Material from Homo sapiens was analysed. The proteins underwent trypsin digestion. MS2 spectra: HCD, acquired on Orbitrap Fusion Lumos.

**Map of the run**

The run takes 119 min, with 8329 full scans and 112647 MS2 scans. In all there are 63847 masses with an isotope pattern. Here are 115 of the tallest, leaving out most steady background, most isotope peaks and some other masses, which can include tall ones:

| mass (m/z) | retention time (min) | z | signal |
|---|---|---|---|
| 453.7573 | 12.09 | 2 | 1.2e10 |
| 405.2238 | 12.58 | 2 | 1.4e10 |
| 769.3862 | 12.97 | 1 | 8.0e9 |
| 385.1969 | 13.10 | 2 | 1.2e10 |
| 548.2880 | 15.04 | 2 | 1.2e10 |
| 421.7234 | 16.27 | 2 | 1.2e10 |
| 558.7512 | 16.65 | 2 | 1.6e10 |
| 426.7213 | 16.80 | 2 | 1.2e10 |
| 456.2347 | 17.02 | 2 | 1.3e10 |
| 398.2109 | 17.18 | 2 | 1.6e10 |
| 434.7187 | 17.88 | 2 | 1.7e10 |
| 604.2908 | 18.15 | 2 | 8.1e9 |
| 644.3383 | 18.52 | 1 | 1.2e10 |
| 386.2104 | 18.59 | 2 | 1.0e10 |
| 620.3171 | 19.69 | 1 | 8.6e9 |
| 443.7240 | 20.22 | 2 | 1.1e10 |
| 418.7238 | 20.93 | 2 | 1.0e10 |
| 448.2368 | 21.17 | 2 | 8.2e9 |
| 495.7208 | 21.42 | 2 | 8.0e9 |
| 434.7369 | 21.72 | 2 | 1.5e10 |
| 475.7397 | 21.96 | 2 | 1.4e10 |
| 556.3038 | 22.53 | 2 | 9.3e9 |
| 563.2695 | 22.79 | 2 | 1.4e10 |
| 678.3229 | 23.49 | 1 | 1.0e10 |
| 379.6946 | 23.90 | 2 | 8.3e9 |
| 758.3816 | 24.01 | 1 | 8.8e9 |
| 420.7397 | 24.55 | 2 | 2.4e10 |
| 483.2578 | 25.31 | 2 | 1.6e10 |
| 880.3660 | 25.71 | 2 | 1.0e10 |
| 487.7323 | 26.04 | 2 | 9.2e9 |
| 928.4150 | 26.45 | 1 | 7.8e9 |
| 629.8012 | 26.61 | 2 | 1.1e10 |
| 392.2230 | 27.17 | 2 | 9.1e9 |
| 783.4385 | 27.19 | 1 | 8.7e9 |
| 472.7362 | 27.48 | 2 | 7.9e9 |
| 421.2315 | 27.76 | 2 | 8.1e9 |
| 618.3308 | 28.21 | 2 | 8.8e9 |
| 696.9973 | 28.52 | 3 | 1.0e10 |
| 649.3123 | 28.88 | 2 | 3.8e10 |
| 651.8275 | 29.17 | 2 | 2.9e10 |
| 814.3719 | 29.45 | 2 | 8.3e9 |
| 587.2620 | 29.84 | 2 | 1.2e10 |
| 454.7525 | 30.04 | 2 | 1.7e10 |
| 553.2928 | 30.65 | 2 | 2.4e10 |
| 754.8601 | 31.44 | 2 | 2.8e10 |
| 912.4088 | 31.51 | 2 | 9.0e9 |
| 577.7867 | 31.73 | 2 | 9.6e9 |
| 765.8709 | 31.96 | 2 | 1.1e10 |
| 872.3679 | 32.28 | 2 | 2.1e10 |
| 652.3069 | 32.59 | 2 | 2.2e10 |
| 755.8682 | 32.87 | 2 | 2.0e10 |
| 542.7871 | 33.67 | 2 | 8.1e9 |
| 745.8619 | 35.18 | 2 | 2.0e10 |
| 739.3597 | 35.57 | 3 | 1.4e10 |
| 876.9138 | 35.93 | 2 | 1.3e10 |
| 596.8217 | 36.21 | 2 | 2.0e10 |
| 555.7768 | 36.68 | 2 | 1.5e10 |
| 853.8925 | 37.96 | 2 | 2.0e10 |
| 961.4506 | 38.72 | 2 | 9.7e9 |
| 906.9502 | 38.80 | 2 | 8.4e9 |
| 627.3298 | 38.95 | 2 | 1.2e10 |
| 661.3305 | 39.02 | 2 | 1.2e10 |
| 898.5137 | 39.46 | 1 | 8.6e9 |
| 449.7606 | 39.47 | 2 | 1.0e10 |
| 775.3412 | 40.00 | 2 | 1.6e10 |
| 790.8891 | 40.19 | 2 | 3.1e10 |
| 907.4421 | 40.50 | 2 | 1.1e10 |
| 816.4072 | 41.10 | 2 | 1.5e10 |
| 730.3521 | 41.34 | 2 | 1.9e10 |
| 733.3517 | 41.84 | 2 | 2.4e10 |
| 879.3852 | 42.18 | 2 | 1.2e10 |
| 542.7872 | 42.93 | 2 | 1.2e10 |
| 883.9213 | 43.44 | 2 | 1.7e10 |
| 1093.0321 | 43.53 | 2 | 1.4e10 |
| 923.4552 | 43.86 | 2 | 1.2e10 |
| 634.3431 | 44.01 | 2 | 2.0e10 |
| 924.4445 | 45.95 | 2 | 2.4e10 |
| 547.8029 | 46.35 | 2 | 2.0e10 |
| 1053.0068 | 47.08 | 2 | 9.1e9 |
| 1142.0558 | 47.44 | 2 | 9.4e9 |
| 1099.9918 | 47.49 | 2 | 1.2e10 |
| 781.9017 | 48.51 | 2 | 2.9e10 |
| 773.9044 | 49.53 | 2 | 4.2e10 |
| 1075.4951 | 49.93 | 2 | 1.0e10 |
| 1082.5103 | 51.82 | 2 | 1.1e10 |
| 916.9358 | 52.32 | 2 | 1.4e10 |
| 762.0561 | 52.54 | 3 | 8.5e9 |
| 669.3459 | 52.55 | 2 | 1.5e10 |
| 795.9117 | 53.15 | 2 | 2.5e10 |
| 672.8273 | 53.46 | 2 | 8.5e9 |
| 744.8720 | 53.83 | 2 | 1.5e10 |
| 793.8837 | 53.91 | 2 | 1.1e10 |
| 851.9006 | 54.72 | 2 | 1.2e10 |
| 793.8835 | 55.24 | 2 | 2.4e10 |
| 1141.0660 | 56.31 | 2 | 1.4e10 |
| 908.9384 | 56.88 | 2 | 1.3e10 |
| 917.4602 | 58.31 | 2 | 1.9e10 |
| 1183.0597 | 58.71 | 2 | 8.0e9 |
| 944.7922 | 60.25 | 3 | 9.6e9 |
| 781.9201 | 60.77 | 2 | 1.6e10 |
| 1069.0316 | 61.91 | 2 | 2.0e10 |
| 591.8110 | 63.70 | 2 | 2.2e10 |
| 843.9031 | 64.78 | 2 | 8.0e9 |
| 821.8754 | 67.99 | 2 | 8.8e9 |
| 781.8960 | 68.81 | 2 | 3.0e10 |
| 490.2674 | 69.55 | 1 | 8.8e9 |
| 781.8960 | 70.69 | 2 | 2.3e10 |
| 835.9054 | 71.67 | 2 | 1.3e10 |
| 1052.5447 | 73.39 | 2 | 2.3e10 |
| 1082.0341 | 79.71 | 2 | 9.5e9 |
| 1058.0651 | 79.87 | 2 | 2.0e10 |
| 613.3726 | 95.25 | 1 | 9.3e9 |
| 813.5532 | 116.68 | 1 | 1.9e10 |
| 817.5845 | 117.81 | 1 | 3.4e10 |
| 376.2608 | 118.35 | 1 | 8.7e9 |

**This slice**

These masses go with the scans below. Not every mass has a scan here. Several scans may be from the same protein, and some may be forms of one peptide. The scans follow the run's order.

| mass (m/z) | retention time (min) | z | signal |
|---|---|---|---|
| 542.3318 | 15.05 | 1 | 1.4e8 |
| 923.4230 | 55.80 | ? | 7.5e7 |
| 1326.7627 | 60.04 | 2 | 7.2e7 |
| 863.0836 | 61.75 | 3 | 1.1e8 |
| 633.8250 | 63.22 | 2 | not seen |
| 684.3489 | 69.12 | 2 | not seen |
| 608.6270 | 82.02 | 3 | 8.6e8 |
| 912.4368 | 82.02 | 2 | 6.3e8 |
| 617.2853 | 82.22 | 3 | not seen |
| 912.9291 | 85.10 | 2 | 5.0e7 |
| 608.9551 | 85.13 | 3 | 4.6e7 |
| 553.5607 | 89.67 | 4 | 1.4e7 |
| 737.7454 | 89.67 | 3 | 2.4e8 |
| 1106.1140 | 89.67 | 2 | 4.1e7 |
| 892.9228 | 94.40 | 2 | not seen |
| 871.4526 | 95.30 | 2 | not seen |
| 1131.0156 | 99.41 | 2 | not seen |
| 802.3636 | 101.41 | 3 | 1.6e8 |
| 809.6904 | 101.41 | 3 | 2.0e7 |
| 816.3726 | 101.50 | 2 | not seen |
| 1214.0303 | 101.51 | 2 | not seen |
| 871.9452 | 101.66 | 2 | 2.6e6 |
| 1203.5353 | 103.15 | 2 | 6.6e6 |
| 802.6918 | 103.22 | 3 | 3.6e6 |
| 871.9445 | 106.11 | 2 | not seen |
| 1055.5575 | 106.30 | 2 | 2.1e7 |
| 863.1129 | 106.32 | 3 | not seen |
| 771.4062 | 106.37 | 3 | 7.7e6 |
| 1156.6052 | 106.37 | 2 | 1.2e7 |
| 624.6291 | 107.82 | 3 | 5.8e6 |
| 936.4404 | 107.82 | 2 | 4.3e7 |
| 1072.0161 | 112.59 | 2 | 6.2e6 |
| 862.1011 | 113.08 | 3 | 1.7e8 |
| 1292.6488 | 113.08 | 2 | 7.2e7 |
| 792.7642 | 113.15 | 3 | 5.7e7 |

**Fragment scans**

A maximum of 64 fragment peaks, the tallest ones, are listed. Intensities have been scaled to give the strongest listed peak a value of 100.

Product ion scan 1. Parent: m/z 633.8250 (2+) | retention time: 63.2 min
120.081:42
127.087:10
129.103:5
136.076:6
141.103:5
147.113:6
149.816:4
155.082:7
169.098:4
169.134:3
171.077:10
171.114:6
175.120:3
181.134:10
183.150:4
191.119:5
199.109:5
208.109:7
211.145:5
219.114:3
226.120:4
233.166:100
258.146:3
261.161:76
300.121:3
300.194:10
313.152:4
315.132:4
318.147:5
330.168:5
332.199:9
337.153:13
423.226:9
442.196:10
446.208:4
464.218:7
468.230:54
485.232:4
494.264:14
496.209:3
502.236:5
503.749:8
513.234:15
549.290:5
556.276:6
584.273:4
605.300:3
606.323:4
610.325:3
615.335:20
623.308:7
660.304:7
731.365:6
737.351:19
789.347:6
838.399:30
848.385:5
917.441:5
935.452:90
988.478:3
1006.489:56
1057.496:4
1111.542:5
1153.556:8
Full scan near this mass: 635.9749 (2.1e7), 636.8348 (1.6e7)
Best candidate: LFAPTNEAFEK
Certainty: almost certain, 99%
Could also be: none
Labelled peaks:
a2 233.166
y8 935.452
b2 261.161
y9 1006.489
y8^2 468.230
imm. F 120.081
y7 838.399
y6 737.351
PTNEA internal 513.234
y4 494.264
PTNE internal 442.196
y3 423.226
b3 332.199
y9^2 503.749
y10 1153.556
y5 623.308
PTNEAF internal 660.304
y1 147.113
PT-28 internal 171.114
y1-18 129.103
AP-28 internal 141.103
FA-28 internal 191.119
PT internal 199.109
y8-18 917.441
PTN internal 313.152
NEA internal 315.132
AP internal 169.098
y2-18 258.146
FA internal 219.114
y9-18 988.478
y5-18 605.300

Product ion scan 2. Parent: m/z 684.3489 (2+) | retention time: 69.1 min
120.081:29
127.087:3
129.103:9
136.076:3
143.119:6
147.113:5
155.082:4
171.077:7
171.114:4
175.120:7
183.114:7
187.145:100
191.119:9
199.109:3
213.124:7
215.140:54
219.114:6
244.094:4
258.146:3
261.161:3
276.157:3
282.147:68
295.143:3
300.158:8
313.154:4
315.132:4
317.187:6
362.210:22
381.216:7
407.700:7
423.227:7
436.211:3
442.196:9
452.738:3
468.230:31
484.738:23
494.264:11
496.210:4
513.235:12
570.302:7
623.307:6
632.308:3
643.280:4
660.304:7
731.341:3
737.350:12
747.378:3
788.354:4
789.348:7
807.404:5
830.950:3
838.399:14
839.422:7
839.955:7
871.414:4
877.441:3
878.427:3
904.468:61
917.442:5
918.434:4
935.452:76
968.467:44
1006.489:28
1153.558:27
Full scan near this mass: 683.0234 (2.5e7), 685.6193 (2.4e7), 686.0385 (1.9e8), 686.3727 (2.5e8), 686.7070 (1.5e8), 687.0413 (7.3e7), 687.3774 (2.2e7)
Relative to scan 1, this peptide measures about 101.05 Da heavier. Recurring here: scan 1's y4, y5, y6, y7, y8, y8^2, y9 and y10. Moved by the same mass: that scan's b2 to 362.210 (b3 here).
Best candidate: TLFAPTNEAFEK
Certainty: almost certain, 99%
Could also be: none
Labelled peaks:
a2 187.145
y8 935.452
b2 215.140
y8^2 468.230
imm. F 120.081
y9 1006.489
y10 1153.558
b3 362.210
y7 838.399
PTNEA internal 513.235
y6 737.350
y4 494.264
y1-18 129.103
FA-28 internal 191.119
PTNE internal 442.196
PTNEAF internal 660.304
y3 423.227
FA internal 219.114
y5 623.307
y8-18 917.442
y1 147.113
NEA internal 315.132
PTN internal 313.154
PT-28 internal 171.114
y8-17 918.434
NE internal 244.094
y2 276.157
LF internal 261.161
y2-18 258.146
PT internal 199.109
PTN-18 internal 295.143

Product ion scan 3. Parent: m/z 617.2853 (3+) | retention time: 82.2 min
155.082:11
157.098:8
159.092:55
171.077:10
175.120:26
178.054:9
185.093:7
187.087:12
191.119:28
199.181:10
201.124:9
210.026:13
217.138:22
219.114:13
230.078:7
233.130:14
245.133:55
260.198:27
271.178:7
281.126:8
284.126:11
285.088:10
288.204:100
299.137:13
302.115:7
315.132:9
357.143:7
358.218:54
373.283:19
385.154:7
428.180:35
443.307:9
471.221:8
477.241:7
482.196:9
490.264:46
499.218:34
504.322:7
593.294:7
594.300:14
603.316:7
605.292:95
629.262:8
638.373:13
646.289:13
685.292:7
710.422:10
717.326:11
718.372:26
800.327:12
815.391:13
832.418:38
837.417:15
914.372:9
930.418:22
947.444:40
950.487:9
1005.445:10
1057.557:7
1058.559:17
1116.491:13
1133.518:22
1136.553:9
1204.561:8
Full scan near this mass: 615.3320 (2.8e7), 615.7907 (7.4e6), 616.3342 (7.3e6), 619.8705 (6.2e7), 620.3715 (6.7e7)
Best candidate: FAPSNEAWDNLDSDIR
Certainty: almost certain, 99%
Could also be: none
Labelled peaks:
y2 288.204
y5 605.292
imm. W 159.092
y4 490.264
y8 947.444
y7 832.418
PSNE internal 428.180
PSNEA internal 499.218
a2 191.119
y6 718.372
y1 175.120
y8-17 930.418
y9 1133.518
y9-17 1116.491
b2 219.114
y7-17 815.391
PSN internal 299.137
b6 646.289
b7 717.326
NEA internal 315.132
PSN-18 internal 281.126
PS-28 internal 157.098
y10 1204.561
b6-17 629.262
PS internal 185.093
WD internal 302.115
DN internal 230.078
y2-17 271.178

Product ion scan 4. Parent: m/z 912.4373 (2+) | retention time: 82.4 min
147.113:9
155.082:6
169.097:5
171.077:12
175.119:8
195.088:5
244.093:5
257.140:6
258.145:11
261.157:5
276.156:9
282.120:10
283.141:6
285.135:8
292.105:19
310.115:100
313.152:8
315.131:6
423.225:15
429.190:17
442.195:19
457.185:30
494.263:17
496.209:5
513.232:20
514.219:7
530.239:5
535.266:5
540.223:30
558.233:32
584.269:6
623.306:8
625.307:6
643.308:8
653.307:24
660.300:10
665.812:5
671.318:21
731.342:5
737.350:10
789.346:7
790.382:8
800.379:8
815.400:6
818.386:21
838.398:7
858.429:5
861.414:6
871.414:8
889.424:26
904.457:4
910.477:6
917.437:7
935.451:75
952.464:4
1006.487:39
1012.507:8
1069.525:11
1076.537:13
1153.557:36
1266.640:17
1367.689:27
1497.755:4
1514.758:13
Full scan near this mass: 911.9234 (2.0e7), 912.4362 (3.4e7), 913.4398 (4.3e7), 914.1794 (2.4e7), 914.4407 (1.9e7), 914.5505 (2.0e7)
Relative to scan 2, this peptide measures about 456.18 Da heavier. Recurring here: that scan's y3, y4, y5, y6, y7, y8, y9 and y10. Shifted by that mass: that scan's b2 to 671.318 (b6 here), b3 to 818.386 (b7 here).
Best candidate: DGHFTLFAPTNEAFEK
Certainty: almost certain, 99%
Could also be: none
Labelled peaks:
b3 310.115
y8 935.451
y9 1006.487
y10 1153.557
b5 558.233
b4 457.185
b5-18 540.223
y12 1367.689
b8 889.424
b6-18 653.307
b7 818.386
b6 671.318
PTNEA internal 513.232
b3-18 292.105
PTNE internal 442.195
a4 429.190
y11 1266.640
y4 494.263
y3 423.225
y13 1514.758
y2-18 258.145
PTNEAF internal 660.300
y6 737.350
a3 282.120
y1 147.113
y2 276.156
b8-18 871.414
HF internal 285.135
y5 623.306
PTN internal 313.152
b7-18 800.379
y8-18 917.437
y7 838.398
HF-28 internal 257.140
y11-17^2 625.307
NEA internal 315.131
b10-18^2 535.266
a5 530.239
AP internal 169.097
GH internal 195.088
NE internal 244.093
b12^2 665.812

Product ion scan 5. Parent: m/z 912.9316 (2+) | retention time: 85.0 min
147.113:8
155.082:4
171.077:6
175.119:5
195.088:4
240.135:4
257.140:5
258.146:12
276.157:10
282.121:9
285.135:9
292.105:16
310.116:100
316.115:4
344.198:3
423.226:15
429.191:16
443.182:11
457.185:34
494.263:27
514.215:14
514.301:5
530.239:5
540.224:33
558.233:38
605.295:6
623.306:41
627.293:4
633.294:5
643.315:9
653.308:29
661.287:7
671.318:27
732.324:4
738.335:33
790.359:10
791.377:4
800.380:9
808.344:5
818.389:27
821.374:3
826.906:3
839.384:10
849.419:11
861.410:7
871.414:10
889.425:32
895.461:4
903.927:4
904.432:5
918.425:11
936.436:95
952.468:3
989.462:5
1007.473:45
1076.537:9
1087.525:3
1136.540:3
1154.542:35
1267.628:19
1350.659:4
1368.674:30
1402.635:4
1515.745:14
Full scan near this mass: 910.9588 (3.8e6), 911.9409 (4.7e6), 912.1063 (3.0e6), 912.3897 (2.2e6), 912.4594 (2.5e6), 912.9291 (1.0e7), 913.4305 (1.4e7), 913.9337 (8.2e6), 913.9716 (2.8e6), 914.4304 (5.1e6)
Compared with scan 4, this peptide measures about 0.99 Da heavier. Recurring here: scan 4's b6, b7, b8, y1, y2, y3, y4 and y5. Moved by the same mass: that scan's y6 to 738.335, y7 to 839.384, y8 to 936.436, y9 to 1007.473, y10 to 1154.542.
Best candidate: DGHFTLFAPTN[Deamidated]EAFEK
Certainty: almost certain, 99%
Could also be: none
Labelled peaks:
b3 310.116
y8 936.436
y9 1007.473
y5 623.306
b5 558.233
y10 1154.542
b4 457.185
b5-18 540.224
y6 738.335
b8 889.425
y12 1368.674
b6-18 653.308
y4 494.263
b7 818.389
b6 671.318
y11 1267.628
b3-18 292.105
a4 429.191
y3 423.226
PTN[Deamidated]EA internal 514.215
y13 1515.745
y2-18 258.146
y8-18 918.425
PTN[Deamidated]E internal 443.182
y2 276.157
y7 839.384
b8-18 871.414
a3 282.121
b7-18 800.380
HF internal 285.135
y1 147.113
PTN[Deamidated]EAF internal 661.287
y5-18 605.295
a5 530.239
precursor-18^2 M+1 904.432
y9-18 989.462
HF-28 internal 257.140
precursor-18^2 903.927
N[Deamidated]EA internal 316.115
b13 1402.635
y12-18 1350.659
GH internal 195.088
y10-18 1136.540
b10 1087.525
y14^2 826.906
y7-18 821.374

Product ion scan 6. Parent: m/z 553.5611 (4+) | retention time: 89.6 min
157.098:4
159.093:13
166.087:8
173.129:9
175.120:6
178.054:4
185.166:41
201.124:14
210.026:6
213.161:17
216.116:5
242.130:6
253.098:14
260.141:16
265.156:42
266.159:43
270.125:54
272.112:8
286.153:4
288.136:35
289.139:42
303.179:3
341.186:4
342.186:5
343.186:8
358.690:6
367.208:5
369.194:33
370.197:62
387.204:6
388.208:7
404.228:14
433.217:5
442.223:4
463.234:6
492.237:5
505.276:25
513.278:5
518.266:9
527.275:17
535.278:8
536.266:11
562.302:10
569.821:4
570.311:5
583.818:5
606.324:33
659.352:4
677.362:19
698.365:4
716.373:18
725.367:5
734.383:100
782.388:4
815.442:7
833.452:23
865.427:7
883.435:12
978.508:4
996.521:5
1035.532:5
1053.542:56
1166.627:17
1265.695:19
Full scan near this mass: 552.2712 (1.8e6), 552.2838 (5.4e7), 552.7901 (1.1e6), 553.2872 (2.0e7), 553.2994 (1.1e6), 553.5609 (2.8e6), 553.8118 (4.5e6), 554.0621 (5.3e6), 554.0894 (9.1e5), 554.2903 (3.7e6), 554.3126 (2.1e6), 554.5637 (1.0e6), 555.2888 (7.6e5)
Best candidate: VLPIDHVYGTLGIVGATTTQR
Certainty: almost certain, 99%
Could also be: none
Labelled peaks:
y7 734.383
a2 185.166
y5 606.324
y4 505.276
y8 833.452
b12 1265.695
y6 677.362
y7-18 716.373
b2 213.161
y3 404.228
PIDHV internal 562.302
y8-18 815.442
y1 175.120
y7-18^2 358.690
PIDH internal 463.234
y3-17 387.204
PIDHVY internal 725.367
y2-17 286.153
y6-18 659.352
y2 303.179

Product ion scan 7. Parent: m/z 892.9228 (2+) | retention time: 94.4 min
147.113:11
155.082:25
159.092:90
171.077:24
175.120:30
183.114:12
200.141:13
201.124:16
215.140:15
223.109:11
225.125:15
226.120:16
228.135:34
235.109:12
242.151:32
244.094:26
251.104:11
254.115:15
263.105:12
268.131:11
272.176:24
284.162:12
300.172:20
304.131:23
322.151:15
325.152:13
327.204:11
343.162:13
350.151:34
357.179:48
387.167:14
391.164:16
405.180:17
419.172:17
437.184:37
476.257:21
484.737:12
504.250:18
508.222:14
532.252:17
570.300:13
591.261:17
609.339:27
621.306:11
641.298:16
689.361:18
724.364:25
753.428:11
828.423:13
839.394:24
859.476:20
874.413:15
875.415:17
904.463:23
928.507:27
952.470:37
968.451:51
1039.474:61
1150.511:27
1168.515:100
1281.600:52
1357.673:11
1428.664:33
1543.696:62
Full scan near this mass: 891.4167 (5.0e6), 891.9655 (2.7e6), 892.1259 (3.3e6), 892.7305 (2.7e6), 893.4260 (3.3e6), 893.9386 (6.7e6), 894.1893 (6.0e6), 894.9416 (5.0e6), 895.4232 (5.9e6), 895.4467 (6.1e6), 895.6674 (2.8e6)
Best candidate: IQDFIEAEDDLSSFR
Certainty: almost certain, 99%
Could also be: none
Labelled peaks:
y10 1168.515
y13 1543.696
y9 1039.474
y11 1281.600
b3 357.179
y12 1428.664
b2 242.151
y1 175.120
y5 609.339
y10-18 1150.511
QD internal 244.094
y6 724.364
y7 839.394
b4 504.250
QDF internal 391.164
LS internal 201.124
y11^2 641.298
b2-17 225.125
SF internal 235.109
LS-18 internal 183.114
DF internal 263.105

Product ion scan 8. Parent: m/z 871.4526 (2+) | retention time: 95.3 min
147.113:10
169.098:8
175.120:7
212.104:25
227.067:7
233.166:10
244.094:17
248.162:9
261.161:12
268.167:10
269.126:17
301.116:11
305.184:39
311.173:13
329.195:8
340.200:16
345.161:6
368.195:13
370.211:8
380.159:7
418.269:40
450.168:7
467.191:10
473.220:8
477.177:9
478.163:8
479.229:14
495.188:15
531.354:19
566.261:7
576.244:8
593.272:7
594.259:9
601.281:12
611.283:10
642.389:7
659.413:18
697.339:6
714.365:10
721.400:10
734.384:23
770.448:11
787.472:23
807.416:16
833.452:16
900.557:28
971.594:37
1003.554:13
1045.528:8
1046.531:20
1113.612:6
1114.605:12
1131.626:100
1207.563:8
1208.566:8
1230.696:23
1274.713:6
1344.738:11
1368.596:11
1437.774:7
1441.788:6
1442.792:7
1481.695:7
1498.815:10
Best candidate: DQGPNVC[Carbamidomethyl]ALQQILGTK
Certainty: almost certain, 99%
Could also be: none
Labelled peaks:
y10 1131.626
y4 418.269
y3 305.184
y9 971.594
y8 900.557
PN internal 212.104
y7 787.472
y11 1230.696
y5 531.354
y6 659.413
b2 244.094
GPN internal 269.126
b5-17 495.188
GPNV internal 368.195
PNV internal 311.173
y10-17 1114.605
b3 301.116
y7-17 770.448
y12 1344.738
b6 611.283
y14 1498.815
y1 147.113
y13^2 721.400
b6-17 594.259
y2 248.162
LQQ internal 370.211
C[Carbamidomethyl]ALQ internal 473.220
b4-18 380.159
b6-18 593.272
y6-17 642.389
y13 M+1 1442.792
b2-17 227.067
C[Carbamidomethyl]AL internal 345.161
y10-18 1113.612
y13 1441.788

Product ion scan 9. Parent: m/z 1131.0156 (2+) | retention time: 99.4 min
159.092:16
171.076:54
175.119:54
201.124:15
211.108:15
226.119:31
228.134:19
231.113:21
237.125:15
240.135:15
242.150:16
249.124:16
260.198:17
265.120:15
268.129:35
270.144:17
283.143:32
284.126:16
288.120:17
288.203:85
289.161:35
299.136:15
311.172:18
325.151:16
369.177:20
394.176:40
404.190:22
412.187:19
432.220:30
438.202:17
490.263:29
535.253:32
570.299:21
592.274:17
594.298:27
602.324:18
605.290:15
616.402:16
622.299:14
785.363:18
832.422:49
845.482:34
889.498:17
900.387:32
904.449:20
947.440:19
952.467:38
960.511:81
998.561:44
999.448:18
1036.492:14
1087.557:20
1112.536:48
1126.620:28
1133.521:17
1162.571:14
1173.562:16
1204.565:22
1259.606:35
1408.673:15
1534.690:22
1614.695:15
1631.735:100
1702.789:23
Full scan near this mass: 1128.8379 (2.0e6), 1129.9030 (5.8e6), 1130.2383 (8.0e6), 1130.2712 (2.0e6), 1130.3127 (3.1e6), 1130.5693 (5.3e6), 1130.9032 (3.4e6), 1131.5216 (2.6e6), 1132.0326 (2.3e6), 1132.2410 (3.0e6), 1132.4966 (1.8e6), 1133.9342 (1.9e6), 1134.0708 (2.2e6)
Against scan 3, the neutral mass is about 411.18 Da heavier. Shared peaks include that scan's y1, y2, y4, y5, y7, y8, y9 and y10.
Best candidate: FTYFAPSNEAWDNLDSDIR
Certainty: almost certain, 99%
Could also be: none
Labelled peaks:
y14 1631.735
y2 288.203
y1 175.119
y7 832.422
b3-18 394.176
y4 490.263
y15 1702.789
y10 1204.565
y13 1534.690
b2-18 231.113
y8 947.440
b3 412.187
y9 1133.521
b2 249.124
imm. W 159.092
y5 605.290
PSN internal 299.136
y14-17 1614.695

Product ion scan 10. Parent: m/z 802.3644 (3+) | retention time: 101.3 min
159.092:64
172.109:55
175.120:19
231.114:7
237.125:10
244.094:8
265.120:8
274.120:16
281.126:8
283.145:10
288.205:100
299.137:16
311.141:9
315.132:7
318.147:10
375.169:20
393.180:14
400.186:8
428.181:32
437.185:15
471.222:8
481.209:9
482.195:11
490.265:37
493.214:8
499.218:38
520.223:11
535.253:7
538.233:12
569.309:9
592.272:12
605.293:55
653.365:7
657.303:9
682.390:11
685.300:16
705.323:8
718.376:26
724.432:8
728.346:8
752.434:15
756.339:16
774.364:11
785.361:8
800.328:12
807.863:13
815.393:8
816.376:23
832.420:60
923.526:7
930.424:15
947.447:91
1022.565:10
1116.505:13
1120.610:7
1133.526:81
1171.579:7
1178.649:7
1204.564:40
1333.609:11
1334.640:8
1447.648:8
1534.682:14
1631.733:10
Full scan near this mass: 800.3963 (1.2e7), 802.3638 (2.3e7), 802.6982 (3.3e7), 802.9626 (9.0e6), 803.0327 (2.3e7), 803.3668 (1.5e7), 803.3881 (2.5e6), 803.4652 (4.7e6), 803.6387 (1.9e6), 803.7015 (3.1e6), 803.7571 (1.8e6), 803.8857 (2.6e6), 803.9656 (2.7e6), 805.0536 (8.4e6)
Against scan 9, this peptide measures about 144.05 Da heavier. Recurring here: that scan's y4, y5, y7, y8, y9, y10, y13 and y14. Moved by the same mass: scan 9's b2 to 393.180 (b4 here).
Best candidate: GSFTYFAPSNEAWDNLDSDIR
Certainty: almost certain, 99%
Could also be: none
Labelled peaks:
y2 288.205
y8 947.447
y9 1133.526
imm. W 159.092
y7 832.420
y5 605.293
y10 1204.564
SFTY internal 499.218
y4 490.265
PSNE internal 428.181
y6 718.376
y14^2 816.376
b4-18 375.169
y1 175.120
b7-18 756.339
b6-18 685.300
b3-18 274.120
PSN internal 299.137
y8-17 930.424
b4 393.180
y13 1534.682
y14-17^2 807.863
y9-17 1116.505
b5-18 538.233
y11 1333.609
YF-28 internal 283.145
y4-17^2 237.125
y14 1631.733
YF internal 311.141
TY internal 265.120
y12 1447.648
y7-17 815.393
PSN-18 internal 281.126
y18^3 705.323
NE internal 244.094
NEA internal 315.132

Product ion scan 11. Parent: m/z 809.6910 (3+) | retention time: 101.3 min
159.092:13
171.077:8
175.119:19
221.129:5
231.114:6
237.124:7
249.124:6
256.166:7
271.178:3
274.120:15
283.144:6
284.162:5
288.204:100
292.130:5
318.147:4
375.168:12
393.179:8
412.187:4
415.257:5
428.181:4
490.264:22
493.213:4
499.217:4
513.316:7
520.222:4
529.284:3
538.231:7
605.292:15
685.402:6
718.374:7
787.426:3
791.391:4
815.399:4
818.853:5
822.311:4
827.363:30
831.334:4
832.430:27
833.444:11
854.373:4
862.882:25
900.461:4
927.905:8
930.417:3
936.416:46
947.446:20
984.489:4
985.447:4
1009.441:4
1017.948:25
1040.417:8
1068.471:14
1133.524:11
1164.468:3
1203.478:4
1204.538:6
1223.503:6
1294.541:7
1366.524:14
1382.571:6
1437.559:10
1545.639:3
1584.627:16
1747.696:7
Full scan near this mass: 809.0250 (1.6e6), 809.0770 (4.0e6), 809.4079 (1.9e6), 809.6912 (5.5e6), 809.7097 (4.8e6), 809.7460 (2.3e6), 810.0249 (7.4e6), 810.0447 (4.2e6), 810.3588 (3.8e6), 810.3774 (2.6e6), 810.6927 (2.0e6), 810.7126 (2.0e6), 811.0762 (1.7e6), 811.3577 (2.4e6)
Against scan 10, the neutral mass is about 21.98 Da heavier. The peaks in common include that scan's b4, y1, y2, y4, y5, y6, y8 and y9. Moved by the same mass, divided by the ion's charge: scan 10's y14^2 to 827.363.
Best candidate: GSFTYFAPSNEAWDNLDSDIR, carrying a sodium ion in place of a proton (+21.982 Da) at an undetermined site
Certainty: highly likely, 90%
Could also be: none
Labelled peaks:
y2 288.204
y16^2 936.416
y14^2 827.363
y17^2 1017.948
y15^2 862.882
y4 490.264
y8 947.446
y1 175.119
b3-18 274.120
y5 605.292
y18^2 1068.471
imm. W 159.092
b4-18 375.168
y9 1133.524
y16-17^2 927.905
b4 393.179
y6 718.374
y4-17^2 237.124
b12 1294.541
b5-18 538.231
FT-18 internal 231.114
FT internal 249.124
b11 1223.503
b3 292.130
y14-17^2 818.853
FT-28 internal 221.129
y17-17^2 1009.441
SFTY internal 499.217
y15-17^2 854.373
y7-17 815.399
FTY internal 412.187
y8-17 930.417
y2-17 271.178

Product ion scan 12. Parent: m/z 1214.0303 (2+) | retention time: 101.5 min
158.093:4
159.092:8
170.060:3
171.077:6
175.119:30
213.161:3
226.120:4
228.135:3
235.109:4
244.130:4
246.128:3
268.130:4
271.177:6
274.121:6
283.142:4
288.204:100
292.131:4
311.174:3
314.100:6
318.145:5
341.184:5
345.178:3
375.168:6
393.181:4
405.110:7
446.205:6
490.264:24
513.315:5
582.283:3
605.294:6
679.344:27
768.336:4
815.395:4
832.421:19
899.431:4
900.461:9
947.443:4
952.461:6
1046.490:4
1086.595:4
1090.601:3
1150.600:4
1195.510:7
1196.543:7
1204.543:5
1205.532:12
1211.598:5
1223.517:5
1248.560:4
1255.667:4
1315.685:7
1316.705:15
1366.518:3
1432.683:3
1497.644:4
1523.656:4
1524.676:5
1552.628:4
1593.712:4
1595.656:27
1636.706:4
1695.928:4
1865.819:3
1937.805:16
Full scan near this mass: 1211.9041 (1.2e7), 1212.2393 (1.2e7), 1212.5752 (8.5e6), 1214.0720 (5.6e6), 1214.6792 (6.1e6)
Best candidate: GSFTYFAPSNEAWDNLDSDIR, carrying a sodium ion in place of a proton (+21.982 Da) at an undetermined site
Certainty: about even, 40%
Could also be: something else - about even, 60%
Labelled peaks:
y2 288.204
y1 175.119
b14 1595.656
y4 490.264
y7 832.421
b17 1937.805
precursor-17^2 1205.532
imm. W 159.092
a11 1195.510
b3-18 274.121
y2-17 271.177
y5 605.294
b4-18 375.168
b11 1223.517
y10 1204.543
y8 947.443
y14-17 1636.706
b3 292.131
y7-17 815.395
b4 393.181
y1-17 158.093
SF internal 235.109
NL internal 228.135

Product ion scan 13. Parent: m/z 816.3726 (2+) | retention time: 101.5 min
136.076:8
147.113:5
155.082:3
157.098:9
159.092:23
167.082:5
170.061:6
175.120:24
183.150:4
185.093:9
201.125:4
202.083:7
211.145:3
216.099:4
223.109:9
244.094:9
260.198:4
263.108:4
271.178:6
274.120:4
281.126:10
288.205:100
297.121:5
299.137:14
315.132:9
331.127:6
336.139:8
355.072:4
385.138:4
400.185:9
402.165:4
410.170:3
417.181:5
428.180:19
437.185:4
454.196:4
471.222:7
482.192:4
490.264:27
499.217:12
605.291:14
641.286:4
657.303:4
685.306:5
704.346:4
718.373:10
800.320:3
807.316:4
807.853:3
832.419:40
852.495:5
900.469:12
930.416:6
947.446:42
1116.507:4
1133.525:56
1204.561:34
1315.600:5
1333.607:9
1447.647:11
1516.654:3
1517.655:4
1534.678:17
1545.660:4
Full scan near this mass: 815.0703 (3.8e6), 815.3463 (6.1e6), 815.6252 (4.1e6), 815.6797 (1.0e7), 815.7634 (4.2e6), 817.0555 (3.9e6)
Against scan 3, the neutral mass is about 218.10 Da lighter. The peaks in common include scan 3's y2, y4, y5, y6, y7, y8, y9 and y10. Shifted by that mass: scan 3's b6 to 428.180 (b4 here), b7 to 499.217 (b5 here).
Best candidate: PSNEAWDNLDSDIR
Certainty: almost certain, 99%
Could also be: none
Labelled peaks:
y2 288.205
y9 1133.525
y8 947.446
y7 832.419
y10 1204.561
y4 490.264
y1 175.120
imm. W 159.092
b4 428.180
y13 1534.678
b3 299.137
y5 605.291
b5 499.217
y12 1447.647
b3-18 281.126
y6 718.373
y11 1333.607
NE internal 244.094
a2 157.098
a4 400.185
b2 185.093
NEA internal 315.132
SN internal 202.083
a5 471.222
y8-17 930.416
y2-17 271.178
SNE internal 331.127
NEA-18 internal 297.121
y11-18 1315.600
b2-18 167.082
SNEA internal 402.165
b5-17 482.192
y13-17 1517.655
y9-17 1116.507
NE-28 internal 216.099
b7 800.320
precursor-17^2 807.853
b4-18 410.170

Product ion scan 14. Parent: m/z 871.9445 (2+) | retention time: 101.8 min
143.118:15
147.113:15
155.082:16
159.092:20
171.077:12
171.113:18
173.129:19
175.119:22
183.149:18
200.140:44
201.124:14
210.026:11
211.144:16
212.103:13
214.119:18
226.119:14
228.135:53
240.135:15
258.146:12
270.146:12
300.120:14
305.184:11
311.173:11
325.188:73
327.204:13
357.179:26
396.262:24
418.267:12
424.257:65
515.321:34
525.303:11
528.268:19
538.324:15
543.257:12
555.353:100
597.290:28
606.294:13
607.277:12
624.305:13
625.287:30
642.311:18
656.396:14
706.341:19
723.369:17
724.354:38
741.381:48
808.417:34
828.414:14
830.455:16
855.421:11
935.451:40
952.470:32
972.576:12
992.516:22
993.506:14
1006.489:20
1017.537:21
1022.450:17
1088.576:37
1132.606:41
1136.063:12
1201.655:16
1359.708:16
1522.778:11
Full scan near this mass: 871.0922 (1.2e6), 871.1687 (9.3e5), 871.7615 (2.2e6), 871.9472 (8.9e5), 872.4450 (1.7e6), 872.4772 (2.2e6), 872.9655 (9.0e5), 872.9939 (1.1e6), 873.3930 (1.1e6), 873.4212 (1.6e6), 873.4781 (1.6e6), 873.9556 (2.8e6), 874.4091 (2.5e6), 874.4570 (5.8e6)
Best candidate: DQGPNVC[Carbamidomethyl]ALQ[Deamidated]QILGTK
Certainty: less likely, 30%
Could also be: DQGPNVC[Carbamidomethyl]ALQQ[Deamidated]ILGTK - less likely, 20%; something else - about even, 50%
These differ only in where the modification sits.
Labelled peaks for the leading candidate:
y10 1132.606
y1 147.113
y4 418.267
y9 972.576
y3 305.184

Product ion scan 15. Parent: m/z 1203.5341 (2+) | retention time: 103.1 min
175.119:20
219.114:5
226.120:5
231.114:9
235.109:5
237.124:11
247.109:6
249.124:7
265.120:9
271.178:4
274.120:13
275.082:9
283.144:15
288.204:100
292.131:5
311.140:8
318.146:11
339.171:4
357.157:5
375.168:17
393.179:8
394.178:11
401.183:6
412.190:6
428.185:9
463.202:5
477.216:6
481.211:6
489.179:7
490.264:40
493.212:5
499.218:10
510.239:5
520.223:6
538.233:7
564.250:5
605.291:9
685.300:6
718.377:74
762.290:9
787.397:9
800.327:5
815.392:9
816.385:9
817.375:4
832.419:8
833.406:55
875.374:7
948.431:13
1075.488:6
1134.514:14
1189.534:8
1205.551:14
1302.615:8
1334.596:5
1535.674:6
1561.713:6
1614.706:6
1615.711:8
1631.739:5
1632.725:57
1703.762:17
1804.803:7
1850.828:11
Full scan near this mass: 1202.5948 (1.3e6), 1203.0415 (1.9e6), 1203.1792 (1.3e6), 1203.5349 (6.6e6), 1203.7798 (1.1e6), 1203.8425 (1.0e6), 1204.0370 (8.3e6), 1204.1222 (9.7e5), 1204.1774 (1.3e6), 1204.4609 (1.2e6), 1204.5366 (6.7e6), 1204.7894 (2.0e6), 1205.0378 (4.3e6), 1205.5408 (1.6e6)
Compared with scan 10, the neutral mass is about 0.98 Da heavier. Recurring here: that scan's b4, y1, y2, y4, y5 and y6. Moved by the same mass: that scan's y7 to 833.406, y8 to 948.431, y9 to 1134.514, y10 to 1205.551, y11 to 1334.596.
Best candidate: GSFTYFAPSNEAWDN[Deamidated]LDSDIR
Certainty: almost certain, 99%
Could also be: none
Labelled peaks:
y2 288.204
y6 718.377
y14 1632.725
y7 833.406
y4 490.264
y1 175.119
b4-18 375.168
y15 1703.762
YF-28 internal 283.144
y9 1134.514
y10 1205.551
b3-18 274.120
y8 948.431
y16 1850.828
FTY-18 internal 394.178
TY-28 internal 237.124
SFTY internal 499.218
y7-17 816.385
y7-18 815.392
FT-18 internal 231.114
TY internal 265.120
y5 605.291
b4 393.179
YF internal 311.140
y14-17 1615.711
b5-18 538.233
FT internal 249.124
FTY internal 412.190
y13 1535.674
y14-18 1614.706
TY-18 internal 247.109
b6-18 685.300
b3 292.131
FA internal 219.114
y11 1334.596
SF internal 235.109
y2-17 271.178

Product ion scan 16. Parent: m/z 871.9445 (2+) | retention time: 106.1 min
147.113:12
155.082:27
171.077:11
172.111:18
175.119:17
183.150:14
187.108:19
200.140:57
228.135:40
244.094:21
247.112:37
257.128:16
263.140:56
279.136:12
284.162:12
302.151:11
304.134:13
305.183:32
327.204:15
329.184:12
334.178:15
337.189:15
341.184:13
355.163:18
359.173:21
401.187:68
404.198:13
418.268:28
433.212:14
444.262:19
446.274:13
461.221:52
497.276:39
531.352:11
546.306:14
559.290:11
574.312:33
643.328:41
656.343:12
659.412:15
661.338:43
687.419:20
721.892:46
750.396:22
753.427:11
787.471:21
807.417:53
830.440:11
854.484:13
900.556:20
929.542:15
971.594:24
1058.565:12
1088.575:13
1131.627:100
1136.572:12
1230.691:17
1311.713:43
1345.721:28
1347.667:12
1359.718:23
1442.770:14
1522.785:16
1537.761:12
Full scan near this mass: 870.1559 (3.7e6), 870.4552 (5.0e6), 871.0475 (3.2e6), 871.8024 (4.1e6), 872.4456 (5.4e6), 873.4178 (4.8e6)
Against scan 8, the neutral mass is about 0.98 Da heavier. The peaks in common include scan 8's y4, y5, y6, y7, y8, y9, y10 and y11. Moved by the same mass, divided by the ion's charge: that scan's y12 to 1345.721, y13 to 1442.770, y13^2 to 721.892.
Best candidate: DQGPN[Deamidated]VC[Carbamidomethyl]ALQQILGTK
Certainty: almost certain, 99%
Could also be: none
Labelled peaks:
y10 1131.627
y13^2 721.892
y3 305.183
y4 418.268
y12 1345.721
y9 971.594
y14^2 750.396
y7 787.471
b2 244.094
y8 900.556
y11 1230.691
y6 659.412
y13 1442.770
y1 147.113
y5 531.352

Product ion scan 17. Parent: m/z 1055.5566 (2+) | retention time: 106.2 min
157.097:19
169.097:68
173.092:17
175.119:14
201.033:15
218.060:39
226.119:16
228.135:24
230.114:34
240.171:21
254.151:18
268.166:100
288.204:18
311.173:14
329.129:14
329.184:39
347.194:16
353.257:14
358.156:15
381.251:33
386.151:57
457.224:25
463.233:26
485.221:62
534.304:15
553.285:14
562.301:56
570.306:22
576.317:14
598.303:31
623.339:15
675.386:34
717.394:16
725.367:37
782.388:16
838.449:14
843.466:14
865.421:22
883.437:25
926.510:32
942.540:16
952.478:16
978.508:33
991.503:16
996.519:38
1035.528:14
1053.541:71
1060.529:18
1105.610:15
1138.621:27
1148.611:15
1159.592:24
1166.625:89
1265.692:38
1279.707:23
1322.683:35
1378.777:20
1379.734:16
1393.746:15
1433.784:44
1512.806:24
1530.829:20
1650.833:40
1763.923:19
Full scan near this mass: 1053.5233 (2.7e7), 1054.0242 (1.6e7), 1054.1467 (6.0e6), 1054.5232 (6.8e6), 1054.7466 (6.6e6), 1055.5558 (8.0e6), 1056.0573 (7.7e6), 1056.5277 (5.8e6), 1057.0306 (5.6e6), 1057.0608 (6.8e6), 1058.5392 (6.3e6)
Best candidate: GC[Carbamidomethyl]PAVLPIDHVYGTLGIVGAT
Certainty: highly likely, 90%
Could also be: none
Labelled peaks:
PAV internal 268.166
b5 485.221
b4 386.151
PIDHV internal 562.301
b16 1650.833
y4-18 329.184
b2 218.060
PIDHVY internal 725.367
y3-18 230.114
PAVL internal 381.251
b6 598.303
PIDH internal 463.233
a5 457.224
VGA internal 228.135
b11 1159.592
y15 1512.806
a6 570.306
b17 1763.923
b10 1060.529
y2-18 173.092
y4 347.194
a4 358.156
C[Carbamidomethyl]PA internal 329.129

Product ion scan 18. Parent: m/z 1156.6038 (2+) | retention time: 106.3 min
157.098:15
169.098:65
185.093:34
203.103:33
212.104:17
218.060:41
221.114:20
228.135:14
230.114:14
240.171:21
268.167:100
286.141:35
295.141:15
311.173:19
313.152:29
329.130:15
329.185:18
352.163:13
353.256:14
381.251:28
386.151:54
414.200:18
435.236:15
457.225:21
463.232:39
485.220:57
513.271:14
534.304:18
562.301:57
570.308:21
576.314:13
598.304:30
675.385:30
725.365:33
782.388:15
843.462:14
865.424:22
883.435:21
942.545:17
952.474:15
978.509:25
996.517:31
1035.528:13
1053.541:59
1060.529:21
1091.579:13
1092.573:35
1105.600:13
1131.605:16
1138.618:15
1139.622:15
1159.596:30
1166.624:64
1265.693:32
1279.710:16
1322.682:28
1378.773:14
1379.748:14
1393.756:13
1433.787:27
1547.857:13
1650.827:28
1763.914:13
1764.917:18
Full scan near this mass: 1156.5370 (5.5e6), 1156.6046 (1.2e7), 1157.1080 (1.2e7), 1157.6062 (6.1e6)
Relative to scan 17, this peptide measures about 202.09 Da heavier. Recurring here: scan 17's b2, b4, b5, b6, b10, b11, b16 and b17.
Best candidate: GC[Carbamidomethyl]PAVLPIDHVYGTLGIVGATTT
Certainty: highly likely, 90%
Could also be: none
Labelled peaks:
PAV internal 268.167
b5 485.220
PIDHV internal 562.301
b4 386.151
b2 218.060
PIDH internal 463.232
y2-18 203.103
PIDHVY internal 725.365
b6 598.304
b11 1159.596
PAVL internal 381.251
b16 1650.827
b10 1060.529
a5 457.225
a6 570.308
y2 221.114
b17 M+1 1764.917
GTLG internal 329.185
GAT-18 internal 212.104
a11 1131.605
C[Carbamidomethyl]PA internal 329.130
GAT internal 230.114
VGA internal 228.135
b17 1763.914
DHV internal 352.163

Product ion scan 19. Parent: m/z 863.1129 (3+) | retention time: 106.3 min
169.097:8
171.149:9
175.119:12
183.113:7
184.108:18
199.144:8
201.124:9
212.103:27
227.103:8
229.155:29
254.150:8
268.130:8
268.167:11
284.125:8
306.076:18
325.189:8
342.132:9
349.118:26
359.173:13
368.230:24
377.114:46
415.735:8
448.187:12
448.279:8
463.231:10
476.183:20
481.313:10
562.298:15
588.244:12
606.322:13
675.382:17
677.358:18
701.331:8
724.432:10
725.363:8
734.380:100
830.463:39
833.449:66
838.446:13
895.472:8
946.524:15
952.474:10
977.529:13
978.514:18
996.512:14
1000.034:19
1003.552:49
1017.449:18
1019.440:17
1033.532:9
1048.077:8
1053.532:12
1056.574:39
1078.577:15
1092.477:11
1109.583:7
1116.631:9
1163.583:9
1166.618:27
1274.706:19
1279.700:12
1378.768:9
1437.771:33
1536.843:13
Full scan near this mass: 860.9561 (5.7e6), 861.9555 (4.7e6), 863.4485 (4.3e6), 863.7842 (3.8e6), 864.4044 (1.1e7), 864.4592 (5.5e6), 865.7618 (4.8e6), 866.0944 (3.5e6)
Compared with scan 6, this peptide measures about 376.10 Da heavier. Recurring here: that scan's y1, y5, y6, y7 and y8.
Best candidate: GC[Trioxidation]PAVLPIDHVYGTLGIVGATTTQR
Certainty: highly likely, 85%
Could also be: something else - less likely, 15%
Labelled peaks:
y7 734.380
y8 833.449
y10 1003.552
b4 377.114
y20^2 1056.574
y14 1437.771
a4 349.118
b5 476.183
y19^2 1000.034
y13 1274.706
y6 677.358
b3 306.076
y9 946.524
PIDHV internal 562.298
y5 606.322
y15 1536.843
a5 448.187
y1 175.119
PAV internal 268.167
PIDH internal 463.231
y11 1116.631
PA internal 169.097
PIDHVY internal 725.363

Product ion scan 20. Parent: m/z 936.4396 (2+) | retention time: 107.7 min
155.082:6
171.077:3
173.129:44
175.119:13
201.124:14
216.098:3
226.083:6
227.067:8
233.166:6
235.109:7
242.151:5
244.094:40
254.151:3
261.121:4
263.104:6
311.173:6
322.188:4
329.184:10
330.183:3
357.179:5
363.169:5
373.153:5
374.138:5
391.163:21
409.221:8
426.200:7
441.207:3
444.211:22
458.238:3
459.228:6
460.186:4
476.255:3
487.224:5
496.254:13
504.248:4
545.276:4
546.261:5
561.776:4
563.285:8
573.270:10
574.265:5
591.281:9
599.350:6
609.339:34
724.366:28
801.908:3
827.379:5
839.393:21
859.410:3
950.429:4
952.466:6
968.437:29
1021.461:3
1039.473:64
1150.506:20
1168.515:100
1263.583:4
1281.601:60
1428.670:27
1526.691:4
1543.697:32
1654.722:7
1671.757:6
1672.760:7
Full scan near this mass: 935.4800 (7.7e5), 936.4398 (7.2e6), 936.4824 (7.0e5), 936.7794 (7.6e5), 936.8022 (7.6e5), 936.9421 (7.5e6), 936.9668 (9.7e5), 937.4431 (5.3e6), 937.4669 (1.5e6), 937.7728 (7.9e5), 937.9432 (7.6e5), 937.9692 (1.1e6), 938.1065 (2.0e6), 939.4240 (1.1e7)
Compared with scan 7, the neutral mass is about 87.03 Da heavier. The peaks in common include that scan's y5, y6, y7, y9, y10, y11, y12 and y13. Moved by the same mass: scan 7's b2 to 329.184 (b3 here), b3 to 444.211 (b4 here), b4 to 591.281 (b5 here).
Best candidate: SIQDFIEAEDDLSSFR
Certainty: almost certain, 99%
Could also be: none
Labelled peaks:
y10 1168.515
y9 1039.473
y11 1281.601
a2 173.129
QD internal 244.094
y5 609.339
y13 1543.697
y8 968.437
y6 724.366
y12 1428.670
b4 444.211
y7 839.393
QDF internal 391.163
y10-18 1150.506
b2 201.124
y4 496.254
y1 175.119
b3 329.184
b5-18 573.270
b5 591.281
y3 409.221
a5 563.285
y14 M+1 1672.760
b4-18 426.200
SF internal 235.109
y14-17 1654.722
y14 1671.757
DF internal 263.104
b3-18 311.173
y14-18^2 827.379
IQ internal 242.151
IQD internal 357.179
y2 322.188
IQDF internal 504.248
y8-18 950.429
y11-18 1263.583
y9-18 1021.461
QD-28 internal 216.098

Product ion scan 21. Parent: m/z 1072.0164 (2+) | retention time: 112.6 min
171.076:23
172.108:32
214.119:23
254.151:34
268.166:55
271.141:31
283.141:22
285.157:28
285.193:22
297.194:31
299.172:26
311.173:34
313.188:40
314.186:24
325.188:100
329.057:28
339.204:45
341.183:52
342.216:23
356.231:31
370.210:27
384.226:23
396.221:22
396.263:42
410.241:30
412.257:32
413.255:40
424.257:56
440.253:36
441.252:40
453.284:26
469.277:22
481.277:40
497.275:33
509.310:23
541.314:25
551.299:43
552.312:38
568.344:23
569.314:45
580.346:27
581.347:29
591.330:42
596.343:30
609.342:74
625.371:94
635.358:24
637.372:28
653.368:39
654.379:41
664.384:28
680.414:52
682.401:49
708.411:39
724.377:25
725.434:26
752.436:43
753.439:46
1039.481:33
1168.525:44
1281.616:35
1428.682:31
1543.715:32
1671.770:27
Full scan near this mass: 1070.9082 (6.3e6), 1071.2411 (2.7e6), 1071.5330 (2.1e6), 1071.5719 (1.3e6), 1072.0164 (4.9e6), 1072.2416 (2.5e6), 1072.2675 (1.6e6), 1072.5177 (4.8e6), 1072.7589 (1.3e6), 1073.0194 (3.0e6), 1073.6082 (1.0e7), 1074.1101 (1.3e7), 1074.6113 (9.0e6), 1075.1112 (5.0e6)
Relative to scan 20, this peptide measures about 271.15 Da heavier. The peaks in common include that scan's y5, y6, y9, y10, y11, y12, y13 and y14.
Best candidate: IGTSIQDFIEAEDDLSSFR
Certainty: highly likely, 90%
Could also be: none
Labelled peaks:
y5 609.342
b4-18 341.183
y10 1168.525
y5-18 591.330
y11 1281.616
b3-18 254.151
y9 1039.481
y13 1543.715
y12 1428.682
y14 1671.770
y6 724.377

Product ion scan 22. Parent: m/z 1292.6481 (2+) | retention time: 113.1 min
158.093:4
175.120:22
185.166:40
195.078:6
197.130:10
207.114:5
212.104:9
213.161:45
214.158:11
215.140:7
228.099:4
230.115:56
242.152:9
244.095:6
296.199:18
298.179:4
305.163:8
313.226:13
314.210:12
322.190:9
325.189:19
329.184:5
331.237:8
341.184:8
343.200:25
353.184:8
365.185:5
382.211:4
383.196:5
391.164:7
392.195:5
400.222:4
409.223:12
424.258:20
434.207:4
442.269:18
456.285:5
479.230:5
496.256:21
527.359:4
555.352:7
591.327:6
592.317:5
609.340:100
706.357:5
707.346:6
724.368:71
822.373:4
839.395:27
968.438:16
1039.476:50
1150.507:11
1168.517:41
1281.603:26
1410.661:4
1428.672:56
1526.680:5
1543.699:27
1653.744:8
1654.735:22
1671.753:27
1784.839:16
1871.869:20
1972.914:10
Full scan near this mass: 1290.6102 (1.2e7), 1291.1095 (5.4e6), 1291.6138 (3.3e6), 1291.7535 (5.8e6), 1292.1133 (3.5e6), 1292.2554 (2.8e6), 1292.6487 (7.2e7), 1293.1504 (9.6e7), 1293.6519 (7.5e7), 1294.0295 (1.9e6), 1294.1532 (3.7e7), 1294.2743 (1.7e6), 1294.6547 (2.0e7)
Against scan 21, this peptide measures about 441.26 Da heavier. The peaks in common include scan 21's y5, y6, y9, y10, y11, y12, y13 and y14.
Best candidate: VLTQIGTSIQDFIEAEDDLSSFR
Certainty: almost certain, 99%
Could also be: none
Labelled peaks:
y5 609.340
y6 724.368
y12 1428.672
TQ internal 230.115
y9 1039.476
b2 213.161
y10 1168.517
a2 185.166
y13 1543.699
y7 839.395
y14 1671.753
y11 1281.603
LTQ internal 343.200
y1 175.120
y14-17 1654.735
y4 496.256
y16 1871.869
b4-18 424.258
LTQ-18 internal 325.189
b4 442.269
b3-18 296.199
y8 968.438
y15 1784.839
y3 409.223
b3 314.210
QI-28 internal 214.158
y10-18 1150.507
LT-18 internal 197.130
y17 1972.914
y2 322.190
TQ-18 internal 212.104
QI internal 242.152
y14-18 1653.744
y2-17 305.163
b5 555.352
LT internal 215.140
QDF internal 391.164
y6-17 707.346
y5-18 591.327
QD internal 244.095
SIQ internal 329.184
LTQI internal 456.285
y13-17 1526.680
y6-18 706.357
y3-17 392.195
y4-17 479.230
y5-17 592.317
y12-18 1410.661
TQIG internal 400.222
a5 527.359
y1-17 158.093
y7-17 822.373

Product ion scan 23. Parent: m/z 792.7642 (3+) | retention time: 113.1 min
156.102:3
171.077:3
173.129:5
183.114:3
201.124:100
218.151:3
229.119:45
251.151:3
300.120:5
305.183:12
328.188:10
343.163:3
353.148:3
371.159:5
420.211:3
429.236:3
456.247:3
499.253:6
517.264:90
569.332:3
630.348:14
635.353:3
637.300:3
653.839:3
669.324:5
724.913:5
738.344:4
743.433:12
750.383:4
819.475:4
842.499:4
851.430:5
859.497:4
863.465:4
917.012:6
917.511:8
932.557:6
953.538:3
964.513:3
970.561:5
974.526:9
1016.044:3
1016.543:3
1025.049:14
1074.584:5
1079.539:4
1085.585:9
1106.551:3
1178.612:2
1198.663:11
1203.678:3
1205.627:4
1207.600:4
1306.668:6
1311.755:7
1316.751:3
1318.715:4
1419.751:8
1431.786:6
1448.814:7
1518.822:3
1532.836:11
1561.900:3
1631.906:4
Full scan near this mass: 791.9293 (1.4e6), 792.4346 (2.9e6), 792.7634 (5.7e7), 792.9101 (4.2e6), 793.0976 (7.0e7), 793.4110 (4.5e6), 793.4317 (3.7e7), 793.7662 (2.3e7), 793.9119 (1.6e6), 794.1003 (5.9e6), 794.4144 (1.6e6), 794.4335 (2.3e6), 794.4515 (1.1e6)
Best candidate: DIVTN[Deamidated]N[Deamidated]GVIHLIDQVLIPDSAK
Certainty: almost certain, 99%
Could also be: none
Labelled peaks:
a2 201.124
y5 517.264
b2 229.119
y19^2 1025.049
y6 630.348
y7 743.433
y3 305.183
y11 1198.663
b3 328.188
y18^2 974.526
y10 1085.585
y17^2 M+1 917.511
y12 1311.755
y13 1448.814
y5-18 499.253
y13-17 1431.786
y17^2 917.012
y13^2 724.913
y20^2 1074.584
y9 970.561
PDS internal 300.120
PDSA internal 371.159
y16^2 859.497
y8 842.499
y19-17^2 1016.543
b4 429.236
IH internal 251.151
y4 420.211
DQV internal 343.163
y2 218.151
y9-17 953.538
y14 1561.900
IDQV internal 456.247
y19-18^2 1016.044
b11 1178.612

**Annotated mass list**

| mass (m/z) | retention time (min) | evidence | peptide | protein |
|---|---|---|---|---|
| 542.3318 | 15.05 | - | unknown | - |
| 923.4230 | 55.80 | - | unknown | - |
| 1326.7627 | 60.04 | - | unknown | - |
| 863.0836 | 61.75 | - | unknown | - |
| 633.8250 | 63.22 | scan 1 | LFAPTNEAFEK | POSTN |
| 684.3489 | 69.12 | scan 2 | TLFAPTNEAFEK | POSTN |
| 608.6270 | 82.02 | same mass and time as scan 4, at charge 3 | DGHFTLFAPTNEAFEK | POSTN |
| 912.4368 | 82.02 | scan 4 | DGHFTLFAPTNEAFEK | POSTN |
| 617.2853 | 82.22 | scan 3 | FAPSNEAWDNLDSDIR | POSTN |
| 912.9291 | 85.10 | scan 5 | DGHFTLFAPTN[Deamidated]EAFEK | POSTN |
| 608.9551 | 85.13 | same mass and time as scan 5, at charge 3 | DGHFTLFAPTN[Deamidated]EAFEK | POSTN |
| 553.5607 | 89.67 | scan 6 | VLPIDHVYGTLGIVGATTTQR | POSTN |
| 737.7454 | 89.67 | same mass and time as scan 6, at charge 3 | VLPIDHVYGTLGIVGATTTQR | POSTN |
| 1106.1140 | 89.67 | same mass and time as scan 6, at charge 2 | VLPIDHVYGTLGIVGATTTQR | POSTN |
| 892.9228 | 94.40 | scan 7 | IQDFIEAEDDLSSFR | POSTN |
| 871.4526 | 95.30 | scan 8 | DQGPNVC[Carbamidomethyl]ALQQILGTK | POSTN |
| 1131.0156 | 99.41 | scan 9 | FTYFAPSNEAWDNLDSDIR | POSTN |
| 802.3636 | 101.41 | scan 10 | GSFTYFAPSNEAWDNLDSDIR | POSTN |
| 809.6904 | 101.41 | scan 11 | GSFTYFAPSNEAWDNLDSDIR and a sodium ion in place of a proton (+21.982 Da), position not fixed by the fragments | POSTN |
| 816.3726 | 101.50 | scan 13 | PSNEAWDNLDSDIR | POSTN |
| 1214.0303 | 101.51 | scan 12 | GSFTYFAPSNEAWDNLDSDIR + a sodium ion in place of a proton (+21.982 Da) (site open) (only a guess) | POSTN, if the peptide is right |
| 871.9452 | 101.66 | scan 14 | DQGPNVC[Carbamidomethyl]ALQ[Deamidated]QILGTK (only a guess) | POSTN, if the peptide is right |
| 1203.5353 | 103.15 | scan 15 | GSFTYFAPSNEAWDN[Deamidated]LDSDIR | POSTN |
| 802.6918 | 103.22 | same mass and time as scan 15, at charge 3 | GSFTYFAPSNEAWDN[Deamidated]LDSDIR | POSTN |
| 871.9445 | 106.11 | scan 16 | DQGPN[Deamidated]VC[Carbamidomethyl]ALQQILGTK | POSTN |
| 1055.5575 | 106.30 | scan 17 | GC[Carbamidomethyl]PAVLPIDHVYGTLGIVGAT | POSTN |
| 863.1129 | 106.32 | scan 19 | GC[Trioxidation]PAVLPIDHVYGTLGIVGATTTQR | POSTN |
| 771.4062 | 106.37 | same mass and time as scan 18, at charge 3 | GC[Carbamidomethyl]PAVLPIDHVYGTLGIVGATTT | POSTN |
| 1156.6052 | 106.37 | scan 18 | GC[Carbamidomethyl]PAVLPIDHVYGTLGIVGATTT | POSTN |
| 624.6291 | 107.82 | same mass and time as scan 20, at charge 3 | SIQDFIEAEDDLSSFR | POSTN |
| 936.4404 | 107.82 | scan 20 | SIQDFIEAEDDLSSFR | POSTN |
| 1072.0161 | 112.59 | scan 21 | IGTSIQDFIEAEDDLSSFR | POSTN |
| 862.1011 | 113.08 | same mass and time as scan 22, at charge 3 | VLTQIGTSIQDFIEAEDDLSSFR | POSTN |
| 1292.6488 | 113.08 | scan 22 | VLTQIGTSIQDFIEAEDDLSSFR | POSTN |
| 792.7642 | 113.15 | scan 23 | DIVTN[Deamidated]N[Deamidated]GVIHLIDQVLIPDSAK | POSTN |

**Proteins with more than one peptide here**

- Scans 1, 2, 3, 4, 5, 6, 7, 8, 9, 10, 11, 13, 15, 16, 17, 18, 19, 20, 21, 22 and 23: 17 peptides of Periostin (POSTN, Q15063). These scans cover residues 38-53, 91-115, 130-150, 229-251, 266-281 and 350-371 of its 836 residues. Scans 12 and 14 may belong here too.